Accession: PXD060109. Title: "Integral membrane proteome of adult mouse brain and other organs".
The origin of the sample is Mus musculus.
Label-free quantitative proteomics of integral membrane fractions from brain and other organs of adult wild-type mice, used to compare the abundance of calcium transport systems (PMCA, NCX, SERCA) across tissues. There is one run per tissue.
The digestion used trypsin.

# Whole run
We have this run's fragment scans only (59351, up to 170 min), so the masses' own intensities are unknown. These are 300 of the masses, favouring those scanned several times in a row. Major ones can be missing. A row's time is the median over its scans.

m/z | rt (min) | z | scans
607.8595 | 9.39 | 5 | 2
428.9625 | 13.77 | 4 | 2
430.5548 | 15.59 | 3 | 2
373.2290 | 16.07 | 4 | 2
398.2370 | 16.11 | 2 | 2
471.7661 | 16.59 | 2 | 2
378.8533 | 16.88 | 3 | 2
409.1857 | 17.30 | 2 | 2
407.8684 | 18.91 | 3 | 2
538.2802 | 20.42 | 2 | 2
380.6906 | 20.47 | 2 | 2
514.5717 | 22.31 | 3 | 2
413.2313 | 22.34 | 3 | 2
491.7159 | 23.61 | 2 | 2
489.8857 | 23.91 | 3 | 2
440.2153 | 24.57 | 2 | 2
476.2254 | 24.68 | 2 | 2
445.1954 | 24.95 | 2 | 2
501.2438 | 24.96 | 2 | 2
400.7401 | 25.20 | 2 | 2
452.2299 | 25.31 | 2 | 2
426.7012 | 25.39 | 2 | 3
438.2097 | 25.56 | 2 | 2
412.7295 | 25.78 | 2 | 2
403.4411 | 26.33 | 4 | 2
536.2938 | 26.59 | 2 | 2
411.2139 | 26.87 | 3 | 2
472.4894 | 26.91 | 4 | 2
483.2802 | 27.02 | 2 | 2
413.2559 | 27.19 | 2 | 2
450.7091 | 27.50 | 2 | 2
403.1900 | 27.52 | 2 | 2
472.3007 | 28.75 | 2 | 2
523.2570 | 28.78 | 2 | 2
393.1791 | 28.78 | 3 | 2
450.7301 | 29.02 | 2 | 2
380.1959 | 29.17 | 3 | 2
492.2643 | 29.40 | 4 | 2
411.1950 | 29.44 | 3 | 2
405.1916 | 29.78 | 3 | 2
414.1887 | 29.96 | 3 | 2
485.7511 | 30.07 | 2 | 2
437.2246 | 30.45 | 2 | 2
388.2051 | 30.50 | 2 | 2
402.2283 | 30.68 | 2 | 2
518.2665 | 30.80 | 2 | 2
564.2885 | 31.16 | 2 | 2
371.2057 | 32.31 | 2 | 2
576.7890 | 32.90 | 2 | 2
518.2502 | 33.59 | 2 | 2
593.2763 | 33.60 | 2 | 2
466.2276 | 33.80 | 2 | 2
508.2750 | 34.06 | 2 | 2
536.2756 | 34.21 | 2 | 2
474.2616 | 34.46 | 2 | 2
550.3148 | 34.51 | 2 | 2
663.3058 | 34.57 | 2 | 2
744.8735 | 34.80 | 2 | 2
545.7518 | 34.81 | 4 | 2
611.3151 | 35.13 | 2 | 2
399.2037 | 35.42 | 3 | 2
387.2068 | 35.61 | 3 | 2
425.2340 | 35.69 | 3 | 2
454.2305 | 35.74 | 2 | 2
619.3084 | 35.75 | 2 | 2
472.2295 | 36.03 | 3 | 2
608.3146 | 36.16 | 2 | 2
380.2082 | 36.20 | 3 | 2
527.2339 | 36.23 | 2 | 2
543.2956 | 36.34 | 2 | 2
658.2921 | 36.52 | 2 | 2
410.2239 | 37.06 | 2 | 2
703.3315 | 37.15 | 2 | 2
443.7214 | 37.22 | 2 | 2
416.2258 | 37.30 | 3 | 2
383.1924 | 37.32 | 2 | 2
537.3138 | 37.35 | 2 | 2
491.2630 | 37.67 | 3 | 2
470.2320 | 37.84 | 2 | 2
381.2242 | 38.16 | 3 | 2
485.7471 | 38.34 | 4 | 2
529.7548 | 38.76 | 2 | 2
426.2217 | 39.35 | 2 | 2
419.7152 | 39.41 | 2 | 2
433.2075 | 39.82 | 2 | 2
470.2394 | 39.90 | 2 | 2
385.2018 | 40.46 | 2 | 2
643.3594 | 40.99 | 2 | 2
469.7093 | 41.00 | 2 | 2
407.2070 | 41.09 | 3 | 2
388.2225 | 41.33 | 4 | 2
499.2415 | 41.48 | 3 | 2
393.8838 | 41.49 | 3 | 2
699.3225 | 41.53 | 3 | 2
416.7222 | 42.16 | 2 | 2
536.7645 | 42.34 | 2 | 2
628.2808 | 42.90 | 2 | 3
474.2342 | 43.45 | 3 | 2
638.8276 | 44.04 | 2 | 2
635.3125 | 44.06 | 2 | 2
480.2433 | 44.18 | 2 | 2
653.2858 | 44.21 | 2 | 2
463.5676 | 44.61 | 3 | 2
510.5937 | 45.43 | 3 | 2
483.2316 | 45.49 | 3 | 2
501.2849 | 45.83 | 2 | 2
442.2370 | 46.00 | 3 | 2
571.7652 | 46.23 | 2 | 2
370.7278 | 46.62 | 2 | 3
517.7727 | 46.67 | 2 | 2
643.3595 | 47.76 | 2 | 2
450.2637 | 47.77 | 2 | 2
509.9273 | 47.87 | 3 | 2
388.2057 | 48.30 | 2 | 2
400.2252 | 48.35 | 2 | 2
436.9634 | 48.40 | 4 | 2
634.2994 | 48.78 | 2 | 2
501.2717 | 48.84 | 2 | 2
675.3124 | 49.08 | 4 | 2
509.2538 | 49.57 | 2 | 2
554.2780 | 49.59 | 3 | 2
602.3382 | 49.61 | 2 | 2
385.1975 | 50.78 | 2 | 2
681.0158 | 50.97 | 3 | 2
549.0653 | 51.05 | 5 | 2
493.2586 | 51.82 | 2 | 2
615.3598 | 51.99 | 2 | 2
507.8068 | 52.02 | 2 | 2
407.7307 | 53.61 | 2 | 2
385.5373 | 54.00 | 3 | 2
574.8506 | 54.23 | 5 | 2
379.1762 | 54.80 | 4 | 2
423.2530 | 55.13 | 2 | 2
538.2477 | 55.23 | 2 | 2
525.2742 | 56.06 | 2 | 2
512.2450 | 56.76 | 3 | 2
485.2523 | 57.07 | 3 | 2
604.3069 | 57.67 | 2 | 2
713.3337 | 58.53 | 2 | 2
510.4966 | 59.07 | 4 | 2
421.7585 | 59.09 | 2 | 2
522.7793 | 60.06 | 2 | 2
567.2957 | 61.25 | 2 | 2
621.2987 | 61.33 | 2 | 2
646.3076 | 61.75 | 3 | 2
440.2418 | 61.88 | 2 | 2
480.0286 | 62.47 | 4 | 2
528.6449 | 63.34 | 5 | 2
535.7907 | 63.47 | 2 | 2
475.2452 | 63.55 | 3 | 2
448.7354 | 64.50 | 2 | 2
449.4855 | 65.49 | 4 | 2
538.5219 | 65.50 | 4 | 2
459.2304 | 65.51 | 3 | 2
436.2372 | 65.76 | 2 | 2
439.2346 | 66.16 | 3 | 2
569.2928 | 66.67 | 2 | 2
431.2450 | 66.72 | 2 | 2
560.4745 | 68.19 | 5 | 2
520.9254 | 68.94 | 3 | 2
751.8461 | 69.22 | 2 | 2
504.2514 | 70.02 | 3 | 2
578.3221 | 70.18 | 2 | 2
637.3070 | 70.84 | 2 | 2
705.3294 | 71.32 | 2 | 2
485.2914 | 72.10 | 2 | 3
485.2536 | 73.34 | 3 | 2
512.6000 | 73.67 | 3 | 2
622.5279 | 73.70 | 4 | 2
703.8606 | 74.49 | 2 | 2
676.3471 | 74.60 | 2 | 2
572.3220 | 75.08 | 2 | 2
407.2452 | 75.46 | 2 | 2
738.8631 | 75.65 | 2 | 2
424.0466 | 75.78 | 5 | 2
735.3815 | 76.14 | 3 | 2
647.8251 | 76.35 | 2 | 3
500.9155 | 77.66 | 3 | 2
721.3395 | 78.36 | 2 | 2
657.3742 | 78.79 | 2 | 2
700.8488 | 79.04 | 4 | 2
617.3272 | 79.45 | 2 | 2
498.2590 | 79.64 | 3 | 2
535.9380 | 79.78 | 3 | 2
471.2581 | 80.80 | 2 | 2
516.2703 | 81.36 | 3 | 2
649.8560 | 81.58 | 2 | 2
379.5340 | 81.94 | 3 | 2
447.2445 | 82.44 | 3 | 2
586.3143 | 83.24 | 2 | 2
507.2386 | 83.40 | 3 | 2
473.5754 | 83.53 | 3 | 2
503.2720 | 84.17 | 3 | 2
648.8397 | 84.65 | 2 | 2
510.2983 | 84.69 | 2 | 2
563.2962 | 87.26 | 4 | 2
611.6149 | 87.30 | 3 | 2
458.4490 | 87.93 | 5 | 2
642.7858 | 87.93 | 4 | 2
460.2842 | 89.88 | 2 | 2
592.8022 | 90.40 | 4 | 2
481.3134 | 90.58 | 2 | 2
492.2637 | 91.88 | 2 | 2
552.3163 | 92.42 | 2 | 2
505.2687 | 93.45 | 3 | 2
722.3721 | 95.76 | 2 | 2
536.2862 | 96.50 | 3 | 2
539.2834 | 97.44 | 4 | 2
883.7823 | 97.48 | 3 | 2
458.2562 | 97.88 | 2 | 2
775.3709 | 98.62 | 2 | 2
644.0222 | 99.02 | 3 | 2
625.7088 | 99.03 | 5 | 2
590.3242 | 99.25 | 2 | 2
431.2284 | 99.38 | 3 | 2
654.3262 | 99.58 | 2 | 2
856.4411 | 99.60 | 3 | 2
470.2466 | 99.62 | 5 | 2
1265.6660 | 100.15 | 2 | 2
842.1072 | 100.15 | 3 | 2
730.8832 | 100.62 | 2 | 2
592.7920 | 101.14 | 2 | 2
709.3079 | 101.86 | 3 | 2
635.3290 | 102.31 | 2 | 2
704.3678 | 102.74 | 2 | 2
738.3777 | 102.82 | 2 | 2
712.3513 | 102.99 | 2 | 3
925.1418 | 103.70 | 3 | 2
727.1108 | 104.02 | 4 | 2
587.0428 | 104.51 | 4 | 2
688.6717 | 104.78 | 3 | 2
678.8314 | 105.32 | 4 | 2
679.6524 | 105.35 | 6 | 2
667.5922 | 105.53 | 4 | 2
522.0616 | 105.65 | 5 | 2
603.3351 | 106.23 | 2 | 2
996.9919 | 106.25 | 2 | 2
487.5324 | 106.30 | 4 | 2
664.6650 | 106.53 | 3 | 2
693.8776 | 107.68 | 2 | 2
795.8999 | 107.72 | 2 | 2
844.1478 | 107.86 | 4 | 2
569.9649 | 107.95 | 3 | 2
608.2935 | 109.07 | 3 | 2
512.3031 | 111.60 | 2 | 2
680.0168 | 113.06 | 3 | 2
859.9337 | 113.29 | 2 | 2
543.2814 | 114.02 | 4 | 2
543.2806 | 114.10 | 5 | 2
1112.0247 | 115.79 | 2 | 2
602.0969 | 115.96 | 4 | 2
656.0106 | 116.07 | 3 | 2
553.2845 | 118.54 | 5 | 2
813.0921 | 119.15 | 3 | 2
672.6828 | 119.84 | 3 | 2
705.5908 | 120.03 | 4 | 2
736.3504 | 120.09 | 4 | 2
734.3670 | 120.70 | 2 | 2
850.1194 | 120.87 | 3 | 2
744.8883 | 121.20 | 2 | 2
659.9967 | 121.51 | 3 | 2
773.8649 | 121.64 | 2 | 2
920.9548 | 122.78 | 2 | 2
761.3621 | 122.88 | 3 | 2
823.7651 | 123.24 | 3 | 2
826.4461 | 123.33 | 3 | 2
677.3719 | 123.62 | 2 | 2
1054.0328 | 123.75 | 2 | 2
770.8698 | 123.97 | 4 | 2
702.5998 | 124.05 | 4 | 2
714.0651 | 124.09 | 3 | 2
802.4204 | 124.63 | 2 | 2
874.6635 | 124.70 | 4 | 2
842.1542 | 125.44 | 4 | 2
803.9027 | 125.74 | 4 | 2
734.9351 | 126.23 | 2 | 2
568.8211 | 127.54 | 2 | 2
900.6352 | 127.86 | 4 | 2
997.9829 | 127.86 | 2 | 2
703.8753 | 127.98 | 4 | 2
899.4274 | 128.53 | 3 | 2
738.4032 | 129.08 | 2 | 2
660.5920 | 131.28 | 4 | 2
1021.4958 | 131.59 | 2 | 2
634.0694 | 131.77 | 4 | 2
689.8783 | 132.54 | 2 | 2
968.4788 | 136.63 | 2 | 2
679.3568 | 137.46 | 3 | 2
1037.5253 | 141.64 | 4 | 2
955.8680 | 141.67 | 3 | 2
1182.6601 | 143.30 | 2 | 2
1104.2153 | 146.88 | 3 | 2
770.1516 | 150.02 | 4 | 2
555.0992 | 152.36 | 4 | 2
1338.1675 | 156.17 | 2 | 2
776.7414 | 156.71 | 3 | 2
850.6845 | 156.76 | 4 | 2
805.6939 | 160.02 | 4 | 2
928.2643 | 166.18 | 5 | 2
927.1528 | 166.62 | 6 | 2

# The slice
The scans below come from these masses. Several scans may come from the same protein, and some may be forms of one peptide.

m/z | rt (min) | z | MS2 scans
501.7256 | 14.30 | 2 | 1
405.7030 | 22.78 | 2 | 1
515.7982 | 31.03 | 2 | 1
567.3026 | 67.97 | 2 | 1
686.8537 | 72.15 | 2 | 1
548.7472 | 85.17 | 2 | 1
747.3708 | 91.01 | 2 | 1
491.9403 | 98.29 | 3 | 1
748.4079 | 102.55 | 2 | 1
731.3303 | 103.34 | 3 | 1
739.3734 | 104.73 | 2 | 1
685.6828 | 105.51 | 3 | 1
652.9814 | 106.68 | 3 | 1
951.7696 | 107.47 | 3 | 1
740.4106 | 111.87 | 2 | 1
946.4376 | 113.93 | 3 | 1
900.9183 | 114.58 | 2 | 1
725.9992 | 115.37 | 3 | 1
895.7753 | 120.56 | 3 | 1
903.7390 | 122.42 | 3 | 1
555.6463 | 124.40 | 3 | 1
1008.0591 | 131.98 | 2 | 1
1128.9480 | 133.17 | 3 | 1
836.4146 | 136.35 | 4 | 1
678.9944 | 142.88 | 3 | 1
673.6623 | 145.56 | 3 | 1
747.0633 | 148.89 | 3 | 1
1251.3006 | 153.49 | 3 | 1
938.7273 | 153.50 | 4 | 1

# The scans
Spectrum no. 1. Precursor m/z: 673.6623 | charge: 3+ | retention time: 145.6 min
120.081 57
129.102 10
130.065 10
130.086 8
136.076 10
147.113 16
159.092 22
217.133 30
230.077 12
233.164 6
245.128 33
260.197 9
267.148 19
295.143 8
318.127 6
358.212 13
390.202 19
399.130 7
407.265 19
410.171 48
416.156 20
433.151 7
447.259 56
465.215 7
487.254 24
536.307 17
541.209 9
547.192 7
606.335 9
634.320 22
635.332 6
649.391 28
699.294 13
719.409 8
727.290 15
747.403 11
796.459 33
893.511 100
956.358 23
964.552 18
Peptide candidates:
1. FFDMWGGDVAPFIEFLK, secure
From: Protein FAM3C (Fam3c, Q91VU0)
Labelled peaks: 893.511: y(7)+ | 120.081: Imm-F | 447.259: y(7)++ | 410.171: b(3)+ | 796.459: y(6)+ | 245.128: internal PF | 217.133: internal PF-CO | 649.391: y(5)+ | 487.254: internal PFIE | 956.358: b(8)+ | 159.092: Imm-W | 634.320: internal PFIEF | 416.156: internal WGGD | 267.148: a(2)+ | 390.202: internal FIE | 407.265: y(3)+ | 964.552: y(8)+ | 536.307: y(4)+ | 147.113: y(1)+ | 727.290: b(5)+ | 358.212: internal PFI | 699.294: a(5)+ | 230.077: internal GGD | 747.403: internal PFIEFL | 129.102: y(1)-H2O+ | 260.197: y(2)+ | 541.209: b(4)+ | 130.086: y(1)-NH3+ | 295.143: b(2)+ | 433.151: internal DMW | 318.127: internal MW

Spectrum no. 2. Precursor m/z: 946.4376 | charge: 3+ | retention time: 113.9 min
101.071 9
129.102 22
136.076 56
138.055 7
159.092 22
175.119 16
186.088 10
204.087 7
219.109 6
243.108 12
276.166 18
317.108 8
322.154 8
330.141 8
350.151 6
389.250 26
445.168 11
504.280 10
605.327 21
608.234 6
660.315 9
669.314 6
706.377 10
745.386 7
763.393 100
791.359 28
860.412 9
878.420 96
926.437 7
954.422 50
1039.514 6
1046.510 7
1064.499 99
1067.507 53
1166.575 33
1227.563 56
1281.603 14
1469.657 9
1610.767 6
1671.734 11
Peptide candidates:
1. KLSSDEMYLVDSGGQYWDGTTDITR, secure
From: Xaa-Pro aminopeptidase 2 (Xpnpep2, B1AVD1)
Labelled peaks: 763.393: y(7)+ | 1064.499: y(9)+ | 878.420: y(8)+ | 136.076: Imm-Y | 1227.563: y(10)+ | 1067.507: b(9)+ | 954.422: b(8)+ | 1166.575: b(10)+ | 791.359: b(7)+ | 389.250: y(3)+ | 159.092: Imm-W | 605.327: y(5)+ | 276.166: y(2)+ | 175.119: y(1)+ | 1281.603: b(11)+ | 243.108: internal GGQ | 1671.734: y(15)+ | 706.377: y(6)+ | 504.280: y(4)+ | 186.088: internal GQ | 660.315: b(6)+ | 1469.657: y(13)+ | 860.412: y(8)-H2O+ | 101.071: Imm-Q | 322.154: internal YW-CO | 330.141: internal SGGQ | 317.108: internal DSGG | 745.386: y(7)-H2O+ | 669.314: y(11)-H2O++ | 350.151: internal YW | 1039.514: a(9)+

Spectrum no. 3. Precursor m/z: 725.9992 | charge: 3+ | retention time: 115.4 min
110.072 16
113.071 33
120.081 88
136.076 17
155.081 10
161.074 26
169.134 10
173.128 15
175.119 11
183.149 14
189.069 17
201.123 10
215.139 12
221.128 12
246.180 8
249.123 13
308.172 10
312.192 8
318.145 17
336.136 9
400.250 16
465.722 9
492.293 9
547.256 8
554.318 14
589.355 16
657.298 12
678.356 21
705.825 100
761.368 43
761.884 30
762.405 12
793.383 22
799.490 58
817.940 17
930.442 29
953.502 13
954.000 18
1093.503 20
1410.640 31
Peptide candidates:
1. GMFTSIEPGYYHDGEFGIR, secure
From: Xaa-Pro aminopeptidase 2 (Xpnpep2, B1AVD1)
Labelled peaks: 705.825: y(12)++ | 120.081: Imm-F | 1410.640: y(12)+ | 930.442: y(8)+ | 161.074: a(2)+ | 793.383: y(7)+ | 678.356: y(6)+ | 1093.503: y(9)+ | 318.145: internal PGY | 189.069: b(2)+ | 136.076: Imm-Y | 110.072: Imm-H | 173.128: internal SI-CO | 249.123: internal FT | 221.128: internal FT-CO | 657.298: y(11)++ | 175.119: y(1)+ | 155.081: internal PG | 201.123: internal SI | 492.293: y(4)+ | 465.722: y(8)++ | 336.136: b(3)+ | 547.256: y(9)++

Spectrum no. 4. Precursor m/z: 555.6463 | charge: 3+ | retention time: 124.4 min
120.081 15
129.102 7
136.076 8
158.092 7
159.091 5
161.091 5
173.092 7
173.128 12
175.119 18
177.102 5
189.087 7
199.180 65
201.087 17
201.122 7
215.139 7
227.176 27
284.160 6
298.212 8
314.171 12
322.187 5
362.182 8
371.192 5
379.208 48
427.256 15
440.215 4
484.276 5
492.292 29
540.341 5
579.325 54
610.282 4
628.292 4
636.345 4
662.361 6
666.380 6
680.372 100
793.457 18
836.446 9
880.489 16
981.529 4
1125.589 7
Peptide candidates:
1. LIAELGSTSITSLGFR, secure
From: Protein FAM3C (Fam3c, Q91VU0)
Labelled peaks: 680.372: y(6)+ | 199.180: a(2)+ | 579.325: y(5)+ | 379.208: y(3)+ | 492.292: y(4)+ | 227.176: b(2)+ | 793.457: y(7)+ | 175.119: y(1)+ | 201.087: internal AE | 880.489: y(8)+ | 120.081: Imm-F | 427.256: b(4)+ | 314.171: internal IAE | 173.128: internal SI-CO | 298.212: b(3)+ | 362.182: y(3)-NH3+ | 173.092: internal AE-CO | 201.122: internal SI | 189.087: internal ST | 1125.589: y(11)+ | 215.139: internal IT | 158.092: y(1)-NH3+ | 662.361: y(6)-H2O+ | 666.380: b(7)-H2O+ | 322.187: y(2)+ | 161.091: internal ST-CO | 371.192: internal AELG | 540.341: b(5)+ | 981.529: y(9)+

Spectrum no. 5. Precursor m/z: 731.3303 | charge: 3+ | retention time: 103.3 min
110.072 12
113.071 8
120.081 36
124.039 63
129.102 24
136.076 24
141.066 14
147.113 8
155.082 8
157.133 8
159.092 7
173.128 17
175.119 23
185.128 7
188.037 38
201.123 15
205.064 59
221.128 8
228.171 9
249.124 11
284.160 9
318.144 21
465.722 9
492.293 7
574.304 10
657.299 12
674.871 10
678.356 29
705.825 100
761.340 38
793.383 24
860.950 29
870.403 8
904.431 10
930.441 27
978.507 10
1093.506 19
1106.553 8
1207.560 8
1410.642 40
Relative to scan 3, this peptide measures about 15.99 Da heavier. The peaks in common include that scan's y(6)+, y(7)+, y(8)+, y(8)++, y(9)+, y(11)++, y(12)+ and y(12)++. Moved by the same mass: scan 3's b(2)+ to 205.064.
Peptide candidates:
1. GM[Oxidation]FTSIEPGYYHDGEFGIR, secure
From: Xaa-Pro aminopeptidase 2 (Xpnpep2, B1AVD1)
Labelled peaks: 705.825: y(12)++ | 205.064: b(2)+ | 1410.642: y(12)+ | 761.340: y(13)-H2O++ | 120.081: Imm-F | 678.356: y(6)+ | 930.441: y(8)+ | 793.383: y(7)+ | 136.076: Imm-Y | 175.119: y(1)+ | 318.144: internal PGY | 1093.506: y(9)+ | 173.128: internal SI-CO | 201.123: internal SI | 141.066: b(2)-CH4SO+ | 657.299: y(11)++ | 110.072: Imm-H | 249.124: internal FT | 465.722: y(8)++ | 870.403: y(15)++ | 155.082: internal PG | 221.128: internal FT-CO | 492.293: y(4)+

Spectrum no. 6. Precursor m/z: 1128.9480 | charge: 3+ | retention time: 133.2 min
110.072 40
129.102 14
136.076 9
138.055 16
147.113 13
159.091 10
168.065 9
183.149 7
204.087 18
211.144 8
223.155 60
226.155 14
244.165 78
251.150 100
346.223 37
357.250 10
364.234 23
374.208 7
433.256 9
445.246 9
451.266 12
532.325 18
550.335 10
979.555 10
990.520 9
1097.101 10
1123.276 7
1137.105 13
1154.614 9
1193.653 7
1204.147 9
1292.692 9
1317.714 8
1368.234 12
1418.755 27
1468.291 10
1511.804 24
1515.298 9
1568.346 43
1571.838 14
Peptide candidates:
1. HLLSVTTNLVDVAWGSERPPVPSQPIYALPK, probable
From: Xaa-Pro aminopeptidase 2 (Xpnpep2, B1AVD1)
Labelled peaks: 251.150: b(2)+ | 244.165: y(2)+ | 223.155: a(2)+ | 110.072: Imm-H | 346.223: b(3)-H2O+ | 364.234: b(3)+ | 532.325: b(5)-H2O+ | 129.102: y(1)-H2O+ | 226.155: y(2)-H2O+ | 147.113: y(1)+ | 451.266: b(4)+ | 550.335: b(5)+ | 357.250: y(3)+ | 159.091: Imm-W | 979.555: b(9)+ | 136.076: Imm-Y | 433.256: b(4)-H2O+ | 445.246: internal PIYA | 211.144: internal PI | 1193.653: b(11)+ | 183.149: internal PI-CO | 374.208: internal PIY | 1123.276: parent-NH3+++

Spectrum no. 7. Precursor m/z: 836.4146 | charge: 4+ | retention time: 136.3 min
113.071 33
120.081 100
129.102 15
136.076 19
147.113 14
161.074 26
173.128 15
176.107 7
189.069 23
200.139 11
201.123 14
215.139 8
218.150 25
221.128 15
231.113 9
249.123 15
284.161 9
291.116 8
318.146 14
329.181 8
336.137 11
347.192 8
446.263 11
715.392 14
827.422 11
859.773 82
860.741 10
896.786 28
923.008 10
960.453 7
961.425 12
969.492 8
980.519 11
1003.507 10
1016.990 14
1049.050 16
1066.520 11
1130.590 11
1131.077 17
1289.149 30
Relative to scan 3, the neutral mass is about 1166.65 Da heavier. Recurring here: that scan's b(2)+ and b(3)+. Moved by the same mass, divided by the ion's charge: that scan's y(8)++ to 1049.050 (y(19)++ here), y(9)++ to 1130.590 (y(20)++ here), y(12)++ to 1289.149 (y(23)++ here).
Peptide candidates:
1. GMFTSIEPGYYHDGEFGIRLEDVALVVEAK, probable
From: Xaa-Pro aminopeptidase 2 (Xpnpep2, B1AVD1)
Labelled peaks: 120.081: Imm-F | 859.773: y(23)+++ | 1289.149: y(23)++ | 161.074: a(2)+ | 218.150: y(2)+ | 189.069: b(2)+ | 136.076: Imm-Y | 1049.050: y(19)++ | 129.102: y(1)-H2O+ | 249.123: internal FT | 221.128: internal FT-CO | 318.146: internal PGY | 201.123: y(2)-NH3+ | 147.113: y(1)+ | 336.137: b(3)+ | 980.519: y(18)++ | 446.263: y(4)+ | 827.422: y(22)+++ | 200.139: y(2)-H2O+ | 1130.590: y(20)++ | 923.008: y(17)++ | 231.113: internal FT-H2O | 347.192: y(3)+ | 969.492: y(26)+++ | 329.181: y(3)-H2O+

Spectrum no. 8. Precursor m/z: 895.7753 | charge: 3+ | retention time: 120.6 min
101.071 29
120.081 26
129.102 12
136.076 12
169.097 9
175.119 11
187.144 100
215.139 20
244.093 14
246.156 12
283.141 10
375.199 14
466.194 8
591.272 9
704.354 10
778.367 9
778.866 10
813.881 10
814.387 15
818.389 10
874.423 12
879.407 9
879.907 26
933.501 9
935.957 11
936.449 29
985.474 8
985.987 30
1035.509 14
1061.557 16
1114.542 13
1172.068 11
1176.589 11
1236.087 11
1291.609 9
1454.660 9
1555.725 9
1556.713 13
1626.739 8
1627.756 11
Peptide candidates:
1. TIQDGTVVLMATYDDGATKLTDEAR at M+1, secure
From: Protein FAM3C (Fam3c, Q91VU0)
Labelled peaks: 187.144: a(2)+ | 101.071: Imm-Q | 879.907: y(16)++ M+1 | 215.139: b(2)+ | 1061.557: y(10)+ | 814.387: y(15)++ M+1 | 244.093: internal QD | 375.199: y(3)+ | 136.076: Imm-Y | 246.156: y(2)+ | 1627.756: y(15)+ M+1 | 175.119: y(1)+ | 1176.589: y(11)+ | 935.957: y(17)++ | 704.354: y(6)+ | 778.866: y(14)++ M+1 | 813.881: y(15)++ | 1555.725: y(14)+ | 778.367: y(14)++ | 879.407: y(16)++ | 591.272: y(5)+ | 933.501: y(8)+ | 1291.609: y(12)+ | 1454.660: y(13)+ | 1626.739: y(15)+ | 985.474: y(18)++

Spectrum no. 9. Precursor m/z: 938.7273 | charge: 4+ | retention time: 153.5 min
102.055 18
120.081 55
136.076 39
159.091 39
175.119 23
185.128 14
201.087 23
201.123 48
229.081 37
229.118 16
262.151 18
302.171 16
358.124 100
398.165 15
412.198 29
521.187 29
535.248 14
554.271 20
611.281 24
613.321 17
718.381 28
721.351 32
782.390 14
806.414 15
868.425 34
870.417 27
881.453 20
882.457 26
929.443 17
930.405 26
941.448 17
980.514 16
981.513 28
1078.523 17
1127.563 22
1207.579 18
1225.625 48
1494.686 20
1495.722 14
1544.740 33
Peptide candidates:
1. EVSISSIVAWILAEVPDGQNVGFDPFLFSVDSWK, uncertain
From: Xaa-Pro aminopeptidase 2 (Xpnpep2, B1AVD1), if the peptide is right
Labelled peaks: 120.081: Imm-F | 201.123: a(2)+ | 1225.625: y(10)+ | 159.091: Imm-W | 868.425: y(7)+ | 1544.740: y(13)+ | 721.351: y(6)+ | 981.513: y(8)+ | 870.417: y(15)-H2O++ | 611.281: internal PDGQNV | 201.087: internal AE | 1127.563: y(20)++ | 102.055: a(1)+ | 613.321: y(10)++ | 229.118: b(2)+ | 398.165: internal PDGQ | 535.248: y(4)+ | 185.128: internal LA

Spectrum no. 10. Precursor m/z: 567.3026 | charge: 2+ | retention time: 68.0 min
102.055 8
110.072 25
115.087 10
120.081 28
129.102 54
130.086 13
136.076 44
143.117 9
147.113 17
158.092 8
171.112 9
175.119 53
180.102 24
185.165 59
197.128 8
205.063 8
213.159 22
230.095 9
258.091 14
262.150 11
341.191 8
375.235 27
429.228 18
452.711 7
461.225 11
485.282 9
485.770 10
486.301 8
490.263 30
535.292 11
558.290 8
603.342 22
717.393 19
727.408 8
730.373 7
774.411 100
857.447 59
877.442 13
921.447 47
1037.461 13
Peptide candidates:
1. VLM[Oxidation]GNIDLSR, secure
From: Xaa-Pro aminopeptidase 2 (Xpnpep2, B1AVD1)
Labelled peaks: 774.411: y(7)+ | 185.165: a(2)+ | 857.447: y(8)-CH4SO+ | 175.119: y(1)+ | 921.447: y(8)+ | 490.263: y(4)+ | 375.235: y(3)+ | 213.159: b(2)+ | 603.342: y(5)+ | 717.393: y(6)+ | 429.228: y(8)-CH4SO++ | 461.225: y(8)++ | 262.150: y(2)+ | 205.063: internal M[Oxidation]G | 158.092: y(1)-NH3+ | 558.290: parent-H2O++ | 452.711: y(8)-NH3++

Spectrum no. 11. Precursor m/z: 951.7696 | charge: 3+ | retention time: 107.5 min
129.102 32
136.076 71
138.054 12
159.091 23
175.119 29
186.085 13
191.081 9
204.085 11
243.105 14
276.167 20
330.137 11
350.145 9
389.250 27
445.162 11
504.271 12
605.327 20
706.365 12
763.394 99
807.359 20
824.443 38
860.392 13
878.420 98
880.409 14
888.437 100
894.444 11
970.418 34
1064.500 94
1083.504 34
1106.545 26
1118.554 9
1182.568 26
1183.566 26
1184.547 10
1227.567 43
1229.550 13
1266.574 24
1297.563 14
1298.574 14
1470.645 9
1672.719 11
Compared with scan 2, this peptide measures about 16.00 Da heavier. Shared peaks include scan 2's y(3)+, y(4)+, y(5)+, y(6)+, y(7)+, y(8)+, y(9)+ and y(10)+. Moved by the same mass: that scan's b(7)+ to 807.359, b(8)+ to 970.418, b(9)+ to 1083.504, b(10)+ to 1182.568.
Peptide candidates:
1. KLSSDEM[Oxidation]YLVDSGGQYWDGTTDITR, secure
From: Xaa-Pro aminopeptidase 2 (Xpnpep2, B1AVD1)
Labelled peaks: 763.394: y(7)+ | 878.420: y(8)+ | 1064.500: y(9)+ | 136.076: Imm-Y | 1227.567: y(10)+ | 970.418: b(8)+ | 1083.504: b(9)+ | 175.119: y(1)+ | 389.250: y(3)+ | 1183.566: b(10)+ M+1 | 1182.568: b(10)+ | 159.091: Imm-W | 276.167: y(2)+ | 605.327: y(5)+ | 807.359: b(7)+ | 1297.563: y(23)-H2O++ | 186.085: internal GQ | 504.271: y(4)+ | 706.365: y(6)+

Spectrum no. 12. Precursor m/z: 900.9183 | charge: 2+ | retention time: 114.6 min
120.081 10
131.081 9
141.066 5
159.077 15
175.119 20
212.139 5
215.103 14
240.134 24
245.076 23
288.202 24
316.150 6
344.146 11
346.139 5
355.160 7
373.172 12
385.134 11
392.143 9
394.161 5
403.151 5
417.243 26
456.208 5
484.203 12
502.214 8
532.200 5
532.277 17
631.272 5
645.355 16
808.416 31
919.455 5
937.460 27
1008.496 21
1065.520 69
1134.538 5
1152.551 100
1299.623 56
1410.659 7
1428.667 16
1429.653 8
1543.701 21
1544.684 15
Peptide candidates:
1. GTVDEFSGAEYIDELR, secure
From: Xaa-Pro aminopeptidase 2 (Xpnpep2, B1AVD1)
Labelled peaks: 1152.551: y(10)+ | 1065.520: y(9)+ | 1299.623: y(11)+ | 808.416: y(6)+ | 937.460: y(7)+ | 417.243: y(3)+ | 240.134: b(3)-H2O+ | 288.202: y(2)+ | 245.076: internal DE | 1543.701: y(13)+ | 1008.496: y(8)+ | 175.119: y(1)+ | 532.277: y(4)+ | 1428.667: y(12)+ | 645.355: y(5)+ | 159.077: b(2)+ | 215.103: internal VD | 373.172: b(4)+ | 484.203: b(5)-H2O+ | 344.146: internal VDE | 120.081: Imm-F | 392.143: internal DEF | 131.081: a(2)+ | 502.214: b(5)+ | 355.160: b(4)-H2O+ | 1410.659: y(12)-H2O+ | 316.150: internal TVD | 141.066: b(2)-H2O+ | 631.272: b(6)-H2O+ | 1134.538: y(10)-H2O+ | 919.455: y(7)-H2O+

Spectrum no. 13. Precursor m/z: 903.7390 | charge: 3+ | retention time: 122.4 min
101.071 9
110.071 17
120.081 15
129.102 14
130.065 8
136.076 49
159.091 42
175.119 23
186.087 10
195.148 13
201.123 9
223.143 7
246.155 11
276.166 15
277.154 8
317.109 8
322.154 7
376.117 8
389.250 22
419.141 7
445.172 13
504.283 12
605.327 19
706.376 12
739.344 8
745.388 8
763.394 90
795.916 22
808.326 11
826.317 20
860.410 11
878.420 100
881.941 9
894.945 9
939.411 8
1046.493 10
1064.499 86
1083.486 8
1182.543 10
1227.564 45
Compared with scan 2, this peptide measures about 128.10 Da lighter. The peaks in common include scan 2's y(2)+, y(3)+, y(5)+, y(6)+, y(7)+, y(8)+, y(9)+ and y(10)+. Shifted by that mass: scan 2's b(9)+ to 939.411 (b(8)+ here).
Peptide candidates:
1. LSSDEMYLVDSGGQYWDGTTDITR, secure
From: Xaa-Pro aminopeptidase 2 (Xpnpep2, B1AVD1)
Labelled peaks: 878.420: y(8)+ | 763.394: y(7)+ | 1064.499: y(9)+ | 136.076: Imm-Y | 1227.564: y(10)+ | 159.091: Imm-W | 175.119: y(1)+ | 389.250: y(3)+ | 605.327: y(5)+ | 276.166: y(2)+ | 706.376: y(6)+ | 860.410: y(8)-H2O+ | 1046.493: y(9)-H2O+ | 186.087: internal GQ | 201.123: b(2)+ | 101.071: Imm-Q | 317.109: internal DSGG | 277.154: internal YL | 745.388: y(7)-H2O+ | 376.117: internal DEM | 939.411: b(8)+ | 419.141: internal SSDE

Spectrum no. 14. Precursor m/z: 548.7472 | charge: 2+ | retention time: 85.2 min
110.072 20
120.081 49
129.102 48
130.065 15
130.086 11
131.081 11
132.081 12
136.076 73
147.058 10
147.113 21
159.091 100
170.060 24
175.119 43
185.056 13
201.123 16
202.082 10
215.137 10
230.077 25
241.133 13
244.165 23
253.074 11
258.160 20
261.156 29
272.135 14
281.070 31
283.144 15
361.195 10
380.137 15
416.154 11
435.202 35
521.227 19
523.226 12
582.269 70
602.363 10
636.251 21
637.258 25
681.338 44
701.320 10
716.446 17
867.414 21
Peptide candidates:
1. DNWVFC[Propionamide]GGK, probable
From: Protein FAM3C (Fam3c, Q91VU0)
Labelled peaks: 159.091: Imm-W | 582.269: y(5)+ | 120.081: Imm-F | 129.102: y(1)-H2O+ | 681.338: y(6)+ | 435.202: y(4)+ | 261.156: y(3)+ | 230.077: b(2)+ | 147.113: y(1)+ | 867.414: y(7)+ | 130.086: y(1)-NH3+ | 416.154: b(3)+ | 202.082: a(2)+

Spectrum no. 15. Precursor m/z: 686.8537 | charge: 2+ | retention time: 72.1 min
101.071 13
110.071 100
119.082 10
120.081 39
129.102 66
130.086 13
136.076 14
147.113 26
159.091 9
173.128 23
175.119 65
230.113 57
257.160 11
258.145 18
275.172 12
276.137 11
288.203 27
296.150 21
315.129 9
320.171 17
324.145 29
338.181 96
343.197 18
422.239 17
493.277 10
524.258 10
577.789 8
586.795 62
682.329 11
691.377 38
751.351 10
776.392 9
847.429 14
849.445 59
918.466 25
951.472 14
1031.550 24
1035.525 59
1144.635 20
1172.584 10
Peptide candidates:
1. TVHWGTPTAFQK, secure
From: Xaa-Pro aminopeptidase 2 (Xpnpep2, B1AVD1)
Labelled peaks: 110.071: Imm-H | 338.181: b(3)+ | 129.102: y(1)-H2O+ | 586.795: y(10)++ | 849.445: y(8)+ | 1035.525: y(9)+ | 120.081: Imm-F | 691.377: y(6)+ | 324.145: internal HW | 147.113: y(1)+ | 173.128: a(2)+ | 296.150: internal HW-CO | 258.145: y(2)-NH3+ | 422.239: y(3)+ | 320.171: b(3)-H2O+ | 951.472: b(9)+ | 130.086: y(1)-NH3+ | 101.071: Imm-Q | 275.172: y(2)+ | 682.329: b(6)+ | 257.160: y(2)-H2O+ | 524.258: b(4)+ | 493.277: y(4)+ | 1172.584: y(10)+ | 159.091: Imm-W | 577.789: y(10)-H2O++
Another precursor seems to contribute: TQILAASYELHK, charge 2, m/z 687.37; its peaks: 230.113: b(2)+ | 343.197: b(3)+ | 776.392: y(6)+ | 847.429: y(7)+ | 918.466: y(8)+ | 1031.550: y(9)+ | 1144.635: y(10)+

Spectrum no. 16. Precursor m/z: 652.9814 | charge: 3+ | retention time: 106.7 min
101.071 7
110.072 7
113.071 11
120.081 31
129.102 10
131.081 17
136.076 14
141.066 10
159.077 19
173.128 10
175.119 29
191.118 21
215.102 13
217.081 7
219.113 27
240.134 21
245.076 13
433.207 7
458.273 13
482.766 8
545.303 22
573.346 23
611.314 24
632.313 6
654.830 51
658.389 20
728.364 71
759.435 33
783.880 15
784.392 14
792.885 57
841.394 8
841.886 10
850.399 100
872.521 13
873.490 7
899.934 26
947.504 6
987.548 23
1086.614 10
Compared with scan 12, this peptide measures about 156.10 Da heavier. Recurring here: that scan's b(2)+ and y(1)+. Moved by the same mass: scan 12's y(3)+ to 573.346 (y(4)+ here).
Peptide candidates:
1. GTVDEFSGAEYIDELRR, secure
From: Xaa-Pro aminopeptidase 2 (Xpnpep2, B1AVD1)
Labelled peaks: 850.399: y(14)++ | 728.364: y(12)++ | 792.885: y(13)++ | 654.830: y(11)++ | 120.081: Imm-F | 175.119: y(1)+ | 899.934: y(15)++ | 611.314: y(10)++ | 573.346: y(4)+ | 240.134: b(3)-H2O+ | 159.077: b(2)+ | 131.081: a(2)+ | 783.880: y(13)-H2O++ | 136.076: Imm-Y | 215.102: internal VD | 245.076: internal DE | 841.886: y(14)-NH3++ | 141.066: b(2)-H2O+ | 482.766: y(7)++ | 841.394: y(14)-H2O++ | 217.081: internal DE-CO
Another precursor seems to contribute: AFVDLTLSPSVR, charge 2, m/z 652.86; its peaks: 219.113: b(2)+ | 433.207: b(4)+ | 458.273: y(4)+ | 545.303: y(5)+ | 658.389: y(6)+ | 759.435: y(7)+ | 872.521: y(8)+ | 987.548: y(9)+ | 1086.614: y(10)+

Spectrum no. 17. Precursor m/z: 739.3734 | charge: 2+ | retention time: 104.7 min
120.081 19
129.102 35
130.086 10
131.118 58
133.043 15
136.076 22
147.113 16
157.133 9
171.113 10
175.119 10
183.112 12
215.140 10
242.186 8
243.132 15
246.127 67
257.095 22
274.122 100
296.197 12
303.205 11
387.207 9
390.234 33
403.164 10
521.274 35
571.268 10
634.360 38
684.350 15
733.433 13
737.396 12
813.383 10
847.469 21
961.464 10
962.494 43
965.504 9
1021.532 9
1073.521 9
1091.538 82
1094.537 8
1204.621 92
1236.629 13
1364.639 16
Peptide candidates:
1. IC[Carbamidomethyl]LEDNVLMSGVK, secure
From: Protein FAM3C (Fam3c, Q91VU0)
Labelled peaks: 274.122: b(2)+ | 1204.621: y(11)+ | 1091.538: y(10)+ | 246.127: a(2)+ | 962.494: y(9)+ | 634.360: y(6)+ | 521.274: y(5)+ | 129.102: y(1)-H2O+ | 390.234: y(4)+ | 847.469: y(8)+ | 147.113: y(1)+ | 133.043: Imm-C(cam) | 243.132: internal LE | 733.433: y(7)+ | 303.205: y(3)+ | 215.140: internal LE-CO | 403.164: internal C[Carbamidomethyl]LE | 130.086: y(1)-NH3+ | 387.207: b(3)+ | 1073.521: y(10)-H2O+

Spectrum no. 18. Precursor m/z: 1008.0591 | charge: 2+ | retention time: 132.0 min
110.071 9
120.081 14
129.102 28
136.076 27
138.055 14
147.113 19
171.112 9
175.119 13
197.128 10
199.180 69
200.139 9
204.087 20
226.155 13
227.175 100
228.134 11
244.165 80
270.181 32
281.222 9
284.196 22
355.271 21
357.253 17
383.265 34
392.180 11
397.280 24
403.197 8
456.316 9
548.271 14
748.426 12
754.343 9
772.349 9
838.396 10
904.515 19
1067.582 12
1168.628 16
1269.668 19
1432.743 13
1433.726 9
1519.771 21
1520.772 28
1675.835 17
Peptide candidates:
1. ILIGVSYTTYGVYEVIPK, secure
From: Xaa-Pro aminopeptidase 2 (Xpnpep2, B1AVD1)
Labelled peaks: 227.175: b(2)+ | 244.165: y(2)+ | 199.180: a(2)+ | 383.265: internal LIGV | 270.181: internal IGV | 1520.772: y(13)+ M+1 | 129.102: y(1)-H2O+ | 136.076: Imm-Y | 397.280: b(4)+ | 284.196: internal LIG | 1519.771: y(13)+ | 147.113: y(1)+ | 904.515: y(8)+ | 1269.668: y(11)+ | 357.253: y(3)+ | 1675.835: y(15)+ | 1168.628: b(11)+ | 226.155: y(2)-H2O+ | 1432.743: y(12)+ | 1067.582: y(9)+ | 748.426: y(6)+ | 392.180: internal VYE | 456.316: y(4)+ | 171.112: internal IG

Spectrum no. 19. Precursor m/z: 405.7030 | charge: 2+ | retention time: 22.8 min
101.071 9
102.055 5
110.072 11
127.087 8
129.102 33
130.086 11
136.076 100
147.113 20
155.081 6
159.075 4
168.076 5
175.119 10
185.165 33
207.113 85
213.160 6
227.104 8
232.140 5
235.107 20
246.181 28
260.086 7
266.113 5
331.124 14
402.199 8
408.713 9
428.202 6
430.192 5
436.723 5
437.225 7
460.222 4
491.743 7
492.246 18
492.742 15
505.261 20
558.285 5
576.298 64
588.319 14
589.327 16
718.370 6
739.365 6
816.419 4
Peptide candidates:
1. AYASGDVK, secure
From: Xaa-Pro aminopeptidase 2 (Xpnpep2, B1AVD1)
Labelled peaks: 136.076: Imm-Y | 207.113: a(2)+ | 576.298: y(6)+ | 129.102: y(1)-H2O+ | 246.181: y(2)+ | 147.113: y(1)+ | 235.107: b(2)+ | 505.261: y(5)+ | 331.124: internal ASGD | 130.086: y(1)-NH3+ | 260.086: internal SGD | 739.365: y(7)+ | 558.285: y(6)-H2O+ | 159.075: internal AS

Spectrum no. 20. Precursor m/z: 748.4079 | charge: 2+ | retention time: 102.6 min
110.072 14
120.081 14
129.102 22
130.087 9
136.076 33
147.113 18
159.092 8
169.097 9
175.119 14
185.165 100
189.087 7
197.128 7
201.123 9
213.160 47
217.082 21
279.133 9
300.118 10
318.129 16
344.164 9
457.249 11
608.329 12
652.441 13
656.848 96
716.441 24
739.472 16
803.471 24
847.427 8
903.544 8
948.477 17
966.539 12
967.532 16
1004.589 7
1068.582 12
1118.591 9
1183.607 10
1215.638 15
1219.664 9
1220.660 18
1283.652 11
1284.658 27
Peptide candidates:
1. LVTDTYSPVM[Oxidation]LIK, probable
From: Xaa-Pro aminopeptidase 2 (Xpnpep2, B1AVD1)
Labelled peaks: 185.165: a(2)+ | 213.160: b(2)+ | 136.076: Imm-Y | 803.471: y(7)+ | 716.441: y(6)+ | 129.102: y(1)-H2O+ | 147.113: y(1)+ | 739.472: y(7)-CH4SO+ | 318.129: internal TDT | 652.441: y(6)-CH4SO+ | 966.539: y(8)+ | 1283.652: y(11)+ | 457.249: internal PVM[Oxidation]L | 300.118: internal TDT-H2O | 344.164: internal PVM[Oxidation] | 1219.664: y(11)-CH4SO+ | 130.087: y(1)-NH3+

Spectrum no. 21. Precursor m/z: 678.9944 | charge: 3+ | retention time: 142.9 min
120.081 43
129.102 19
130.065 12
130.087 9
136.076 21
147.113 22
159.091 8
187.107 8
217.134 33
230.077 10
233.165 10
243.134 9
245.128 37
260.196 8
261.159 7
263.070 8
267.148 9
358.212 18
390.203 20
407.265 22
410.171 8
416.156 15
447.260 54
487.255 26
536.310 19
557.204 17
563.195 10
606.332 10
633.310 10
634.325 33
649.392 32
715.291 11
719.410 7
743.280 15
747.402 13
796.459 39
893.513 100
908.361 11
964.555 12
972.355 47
Against scan 1, this peptide measures about 16.00 Da heavier. Shared peaks include scan 1's y(2)+, y(3)+, y(4)+, y(5)+, y(6)+, y(7)+, y(7)++ and y(8)+. Moved by the same mass: scan 1's b(4)+ to 557.204, b(5)+ to 743.280, b(8)+ to 972.355.
Peptide candidates:
1. FFDM[Oxidation]WGGDVAPFIEFLK, secure
From: Protein FAM3C (Fam3c, Q91VU0)
Labelled peaks: 893.513: y(7)+ | 447.260: y(7)++ | 972.355: b(8)+ | 120.081: Imm-F | 796.459: y(6)+ | 245.128: internal PF | 217.134: internal PF-CO | 634.325: internal PFIEF | 649.392: y(5)+ | 487.255: internal PFIE | 407.265: y(3)+ | 147.113: y(1)+ | 390.203: internal FIE | 536.310: y(4)+ | 129.102: y(1)-H2O+ | 358.212: internal PFI | 557.204: b(4)+ | 743.280: b(5)+ | 416.156: internal WGGD | 747.402: internal PFIEFL | 964.555: y(8)+ | 715.291: a(5)+ | 908.361: b(8)-CH4SO+ | 230.077: internal GGD | 233.165: internal FI-CO | 130.087: y(1)-NH3+ | 243.134: internal IE | 267.148: a(2)+ | 159.091: Imm-W | 263.070: internal DM[Oxidation] | 260.196: y(2)+ | 410.171: b(3)+ | 261.159: internal FI

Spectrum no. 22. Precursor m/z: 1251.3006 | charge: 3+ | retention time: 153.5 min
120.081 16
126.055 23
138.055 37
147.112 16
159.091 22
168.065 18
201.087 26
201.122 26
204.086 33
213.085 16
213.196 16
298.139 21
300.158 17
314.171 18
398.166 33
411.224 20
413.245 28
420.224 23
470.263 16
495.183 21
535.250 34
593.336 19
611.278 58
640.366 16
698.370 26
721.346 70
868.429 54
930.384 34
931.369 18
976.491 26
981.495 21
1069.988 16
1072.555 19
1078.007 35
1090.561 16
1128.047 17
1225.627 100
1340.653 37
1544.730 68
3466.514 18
Peptide candidates:
1. EVSISSIVAWILAEVPDGQNVGFDPFLFSVDSWK, probable
From: Xaa-Pro aminopeptidase 2 (Xpnpep2, B1AVD1)
Labelled peaks: 1225.627: y(10)+ | 721.346: y(6)+ | 1544.730: y(13)+ | 611.278: internal PDGQNV | 868.429: y(7)+ | 1340.653: y(11)+ | 1078.007: y(19)++ | 535.250: y(4)+ | 398.166: internal PDGQ | 201.122: a(2)+ | 201.087: internal AE | 698.370: b(7)-H2O+ | 420.224: y(3)+ | 159.091: Imm-W | 298.139: b(3)-H2O+ | 981.495: y(8)+ | 411.224: b(4)-H2O+ | 1072.555: b(10)+ | 314.171: internal LAE | 147.112: y(1)+ | 120.081: Imm-F | 213.085: internal PD

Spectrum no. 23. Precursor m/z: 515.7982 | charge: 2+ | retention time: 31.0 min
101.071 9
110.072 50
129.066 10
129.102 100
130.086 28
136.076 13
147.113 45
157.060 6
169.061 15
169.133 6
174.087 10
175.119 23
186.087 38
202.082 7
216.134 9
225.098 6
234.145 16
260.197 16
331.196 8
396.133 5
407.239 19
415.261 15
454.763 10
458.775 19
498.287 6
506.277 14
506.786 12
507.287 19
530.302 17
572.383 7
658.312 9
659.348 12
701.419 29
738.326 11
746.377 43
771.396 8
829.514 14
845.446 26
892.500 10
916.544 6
Peptide candidates:
1. NSKEQALLK, secure
From: Xaa-Pro aminopeptidase 2 (Xpnpep2, B1AVD1)
Labelled peaks: 129.102: y(1)-H2O+ | 147.113: y(1)+ | 701.419: y(6)+ | 130.086: y(1)-NH3+ | 458.775: y(8)++ | 507.287: parent-NH3++ | 260.197: y(2)+ | 415.261: y(7)++ | 829.514: y(7)+ | 506.786: parent-H2O++ | 174.087: a(2)+ | 658.312: b(6)+ | 101.071: Imm-Q | 771.396: b(7)+ | 572.383: y(5)+ | 202.082: b(2)+ | 916.544: y(8)+

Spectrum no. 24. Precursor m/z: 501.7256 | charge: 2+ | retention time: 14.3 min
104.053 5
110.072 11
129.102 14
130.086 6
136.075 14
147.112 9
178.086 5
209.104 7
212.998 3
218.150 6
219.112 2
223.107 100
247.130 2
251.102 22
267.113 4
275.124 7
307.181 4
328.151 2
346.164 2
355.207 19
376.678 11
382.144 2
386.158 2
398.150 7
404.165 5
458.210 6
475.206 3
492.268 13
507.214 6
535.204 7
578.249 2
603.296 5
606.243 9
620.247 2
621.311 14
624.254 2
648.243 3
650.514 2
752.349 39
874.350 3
Peptide candidates:
1. SYMEHHAK, secure
From: Xaa-Pro aminopeptidase 2 (Xpnpep2, B1AVD1)
Labelled peaks: 223.107: a(2)+ | 752.349: y(6)+ | 251.102: b(2)+ | 355.207: y(3)+ | 621.311: y(5)+ | 129.102: y(1)-H2O+ | 136.075: Imm-Y | 492.268: y(4)+ | 376.678: y(6)++ | 110.072: Imm-H | 147.112: y(1)+ | 209.104: internal HA | 535.204: internal MEHH | 398.150: internal MEH | 275.124: internal HH | 458.210: y(7)++ | 218.150: y(2)+ | 130.086: y(1)-NH3+ | 104.053: Imm-M | 603.296: y(5)-H2O+ | 404.165: internal EHH | 475.206: internal EHHA | 648.243: b(5)+ | 386.158: internal EHH-H2O | 620.247: a(5)+ | 247.130: internal HH-CO | 382.144: b(3)+ | 346.164: internal HHA

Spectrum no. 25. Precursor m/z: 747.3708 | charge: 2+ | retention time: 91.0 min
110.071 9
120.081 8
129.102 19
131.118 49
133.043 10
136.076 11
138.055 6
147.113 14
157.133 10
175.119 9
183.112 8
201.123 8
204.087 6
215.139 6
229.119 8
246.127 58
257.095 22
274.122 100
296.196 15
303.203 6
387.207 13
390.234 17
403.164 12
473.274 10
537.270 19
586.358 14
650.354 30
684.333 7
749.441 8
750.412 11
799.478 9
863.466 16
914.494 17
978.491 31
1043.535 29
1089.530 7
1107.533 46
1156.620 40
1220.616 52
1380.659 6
Against scan 17, this peptide measures about 15.99 Da heavier. Shared peaks include that scan's b(2)+, b(3)+, y(1)+, y(3)+ and y(4)+. Moved by the same mass: scan 17's y(5)+ to 537.270, y(6)+ to 650.354, y(8)+ to 863.466, y(9)+ to 978.491, y(10)+ to 1107.533.
Peptide candidates:
1. IC[Carbamidomethyl]LEDNVLM[Oxidation]SGVK, secure
From: Protein FAM3C (Fam3c, Q91VU0)
Labelled peaks: 274.122: b(2)+ | 246.127: a(2)+ | 1220.616: y(11)+ | 1107.533: y(10)+ | 1156.620: y(11)-CH4SO+ | 978.491: y(9)+ | 650.354: y(6)+ | 1043.535: y(10)-CH4SO+ | 129.102: y(1)-H2O+ | 537.270: y(5)+ | 914.494: y(9)-CH4SO+ | 390.234: y(4)+ | 863.466: y(8)+ | 586.358: y(6)-CH4SO+ | 147.113: y(1)+ | 387.207: b(3)+ | 403.164: internal C[Carbamidomethyl]LE | 133.043: Imm-C(cam) | 473.274: y(5)-CH4SO+ | 1089.530: y(10)-H2O+ | 303.203: y(3)+ | 1380.659: y(12)+

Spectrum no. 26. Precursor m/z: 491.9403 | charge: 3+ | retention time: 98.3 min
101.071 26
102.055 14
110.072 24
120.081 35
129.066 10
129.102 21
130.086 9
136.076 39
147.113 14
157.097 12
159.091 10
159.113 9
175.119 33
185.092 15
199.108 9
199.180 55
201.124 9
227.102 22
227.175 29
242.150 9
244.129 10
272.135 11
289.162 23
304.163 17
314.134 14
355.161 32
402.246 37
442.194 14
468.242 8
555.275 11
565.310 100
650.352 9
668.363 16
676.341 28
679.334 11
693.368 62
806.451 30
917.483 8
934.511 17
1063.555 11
Peptide candidates:
1. LLSPEQLQYLNR, secure
From: Xaa-Pro aminopeptidase 2 (Xpnpep2, B1AVD1)
Labelled peaks: 565.310: y(4)+ | 693.368: y(5)+ | 199.180: a(2)+ | 136.076: Imm-Y | 402.246: y(3)+ | 175.119: y(1)+ | 355.161: internal PEQ | 806.451: y(6)+ | 227.175: b(2)+ | 676.341: y(5)-NH3+ | 101.071: Imm-Q | 289.162: y(2)+ | 227.102: internal PE | 934.511: y(7)+ | 668.363: b(6)+ | 185.092: internal SP | 442.194: internal SPEQ | 102.055: Imm-E | 314.134: internal SPE | 157.097: internal SP-CO | 1063.555: y(8)+ | 272.135: y(2)-NH3+ | 199.108: internal PE-CO | 650.352: b(6)-H2O+ | 242.150: internal QL | 201.124: internal LS | 468.242: internal PEQL | 917.483: y(7)-NH3+

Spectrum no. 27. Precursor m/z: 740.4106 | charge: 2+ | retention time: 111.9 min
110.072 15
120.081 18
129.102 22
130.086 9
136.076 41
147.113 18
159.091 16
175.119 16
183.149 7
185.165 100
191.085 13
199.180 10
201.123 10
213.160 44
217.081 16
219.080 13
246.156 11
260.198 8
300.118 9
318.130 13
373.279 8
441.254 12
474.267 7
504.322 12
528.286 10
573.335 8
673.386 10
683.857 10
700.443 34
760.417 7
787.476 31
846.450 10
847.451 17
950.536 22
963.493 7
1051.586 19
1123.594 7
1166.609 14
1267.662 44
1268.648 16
Compared with scan 20, this peptide measures about 15.99 Da lighter. The peaks in common include scan 20's b(2)+ and y(1)+. Moved by the same mass: scan 20's y(6)+ to 700.443, y(7)+ to 787.476, y(8)+ to 950.536, y(11)+ to 1267.662.
Peptide candidates:
1. LVTDTYSPVMLIK, secure
From: Xaa-Pro aminopeptidase 2 (Xpnpep2, B1AVD1)
Labelled peaks: 185.165: a(2)+ | 1267.662: y(11)+ | 213.160: b(2)+ | 136.076: Imm-Y | 700.443: y(6)+ | 787.476: y(7)+ | 129.102: y(1)-H2O+ | 950.536: y(8)+ | 1051.586: y(9)+ | 147.113: y(1)+ | 217.081: internal TD | 1166.609: y(10)+ | 318.130: internal TDT | 441.254: internal PVML | 504.322: y(4)+ | 201.123: internal VT | 130.086: y(1)-NH3+ | 300.118: internal TDT-H2O | 260.198: y(2)+ | 373.279: y(3)+

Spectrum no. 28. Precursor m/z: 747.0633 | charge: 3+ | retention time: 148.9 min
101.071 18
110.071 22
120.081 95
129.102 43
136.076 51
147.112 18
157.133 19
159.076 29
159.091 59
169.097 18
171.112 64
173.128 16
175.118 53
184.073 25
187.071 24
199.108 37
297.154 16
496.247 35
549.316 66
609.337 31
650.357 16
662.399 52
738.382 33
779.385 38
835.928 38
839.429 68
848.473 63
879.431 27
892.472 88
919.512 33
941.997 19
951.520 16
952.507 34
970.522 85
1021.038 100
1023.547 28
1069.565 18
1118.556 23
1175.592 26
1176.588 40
Peptide candidates:
1. TPTGVLLSALDETAWLFNLR + a sodium ion in place of a proton (+21.982 Da) (site open), probable
From: Xaa-Pro aminopeptidase 2 (Xpnpep2, B1AVD1)
Labelled peaks: 1021.038: y(18)++ | 120.081: Imm-F | 892.472: y(15)++ | 970.522: y(17)++ | 549.316: y(4)+ | 171.112: a(2)+ | 848.473: y(6)+ | 159.091: Imm-W | 175.118: y(1)+ | 662.399: y(5)+ | 779.385: y(13)++ | 835.928: y(14)++ | 199.108: b(2)+ | 919.512: y(7)+ | 159.076: internal TG | 941.997: y(16)++ | 1069.565: y(19)++

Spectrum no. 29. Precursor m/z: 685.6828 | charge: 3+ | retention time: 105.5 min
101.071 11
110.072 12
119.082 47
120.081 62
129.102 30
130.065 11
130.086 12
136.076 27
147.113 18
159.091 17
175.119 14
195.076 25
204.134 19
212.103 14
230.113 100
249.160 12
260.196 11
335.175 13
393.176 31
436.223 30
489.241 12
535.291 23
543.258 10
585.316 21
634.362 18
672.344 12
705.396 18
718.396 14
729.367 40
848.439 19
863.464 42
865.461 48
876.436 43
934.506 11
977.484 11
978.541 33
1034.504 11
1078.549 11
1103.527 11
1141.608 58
Peptide candidates:
1. REWISGFTGSAGTAVVTMGK, secure
From: Xaa-Pro aminopeptidase 2 (Xpnpep2, B1AVD1)
Labelled peaks: 120.081: Imm-F | 876.436: b(7)+ | 863.464: y(9)+ | 729.367: b(6)+ | 129.102: y(1)-H2O+ | 436.223: y(4)+ | 535.291: y(5)+ | 585.316: b(4)+ | 848.439: a(7)+ | 204.134: y(2)+ | 634.362: y(6)+ | 705.396: y(7)+ | 147.113: y(1)+ | 159.091: Imm-W | 335.175: y(3)+ | 489.241: b(8)++ | 672.344: b(5)+ | 130.086: y(1)-NH3+ | 1103.527: b(10)-H2O+ | 977.484: b(8)+ | 1078.549: y(12)+ | 934.506: y(10)+ | 1034.504: b(9)+
Another precursor seems to contribute: TQYIFNNMVLK, charge 2, m/z 685.86; its peaks: 230.113: b(2)+ | 260.196: y(2)+ | 393.176: b(3)+ | 718.396: y(6)+ | 865.461: y(7)+ | 978.541: y(8)+ | 1141.608: y(9)+

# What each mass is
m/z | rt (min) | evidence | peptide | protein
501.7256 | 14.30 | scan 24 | SYMEHHAK | Xpnpep2
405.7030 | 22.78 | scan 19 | AYASGDVK | Xpnpep2
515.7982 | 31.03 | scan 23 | NSKEQALLK | Xpnpep2
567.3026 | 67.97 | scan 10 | VLM[Oxidation]GNIDLSR | Xpnpep2
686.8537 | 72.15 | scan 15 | TVHWGTPTAFQK | Xpnpep2
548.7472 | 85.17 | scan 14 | DNWVFC[Propionamide]GGK | Fam3c
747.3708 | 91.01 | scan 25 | IC[Carbamidomethyl]LEDNVLM[Oxidation]SGVK | Fam3c
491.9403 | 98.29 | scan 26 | LLSPEQLQYLNR | Xpnpep2
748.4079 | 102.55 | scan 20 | LVTDTYSPVM[Oxidation]LIK | Xpnpep2
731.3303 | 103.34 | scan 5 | GM[Oxidation]FTSIEPGYYHDGEFGIR | Xpnpep2
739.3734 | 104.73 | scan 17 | IC[Carbamidomethyl]LEDNVLMSGVK | Fam3c
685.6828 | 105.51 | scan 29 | REWISGFTGSAGTAVVTMGK | Xpnpep2
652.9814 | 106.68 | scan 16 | GTVDEFSGAEYIDELRR | Xpnpep2
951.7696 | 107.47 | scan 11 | KLSSDEM[Oxidation]YLVDSGGQYWDGTTDITR | Xpnpep2
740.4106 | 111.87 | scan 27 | LVTDTYSPVMLIK | Xpnpep2
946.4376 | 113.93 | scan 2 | KLSSDEMYLVDSGGQYWDGTTDITR | Xpnpep2
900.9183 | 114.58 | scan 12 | GTVDEFSGAEYIDELR | Xpnpep2
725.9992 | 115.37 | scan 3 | GMFTSIEPGYYHDGEFGIR | Xpnpep2
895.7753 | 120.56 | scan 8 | TIQDGTVVLMATYDDGATKLTDEAR at M+1 | Fam3c
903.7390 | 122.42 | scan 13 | LSSDEMYLVDSGGQYWDGTTDITR | Xpnpep2
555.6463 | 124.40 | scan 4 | LIAELGSTSITSLGFR | Fam3c
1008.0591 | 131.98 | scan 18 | ILIGVSYTTYGVYEVIPK | Xpnpep2
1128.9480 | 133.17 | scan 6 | HLLSVTTNLVDVAWGSERPPVPSQPIYALPK | Xpnpep2
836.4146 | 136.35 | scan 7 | GMFTSIEPGYYHDGEFGIRLEDVALVVEAK | Xpnpep2
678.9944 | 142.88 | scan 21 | FFDM[Oxidation]WGGDVAPFIEFLK | Fam3c
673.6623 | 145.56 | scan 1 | FFDMWGGDVAPFIEFLK | Fam3c
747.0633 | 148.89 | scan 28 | TPTGVLLSALDETAWLFNLR with a sodium ion in place of a proton (+21.982 Da) (unlocalised) | Xpnpep2
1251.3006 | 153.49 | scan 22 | EVSISSIVAWILAEVPDGQNVGFDPFLFSVDSWK | Xpnpep2
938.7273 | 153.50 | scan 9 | EVSISSIVAWILAEVPDGQNVGFDPFLFSVDSWK (uncertain) | Xpnpep2, if the peptide is right

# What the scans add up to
- Scans 1, 4, 8, 14, 17, 21 and 25: 5 peptides of Protein FAM3C (Fam3c, Q91VU0). These scans cover residues 85-97, 121-162 and 164-188 of its 227 residues.
- Scans 2, 3, 5, 6, 7, 10, 11, 12, 13, 15, 16, 18, 19, 20, 22, 23, 24, 26, 27, 28 and 29: 18 peptides of Xaa-Pro aminopeptidase 2 (Xpnpep2, B1AVD1). These scans cover residues 89-108, 134-167, 179-209, 225-252, 314-339, 342-354, 358-366, 390-406, 440-476, 482-491, 549-578 and 605-616 of its 674 residues. Scan 9 may belong here too.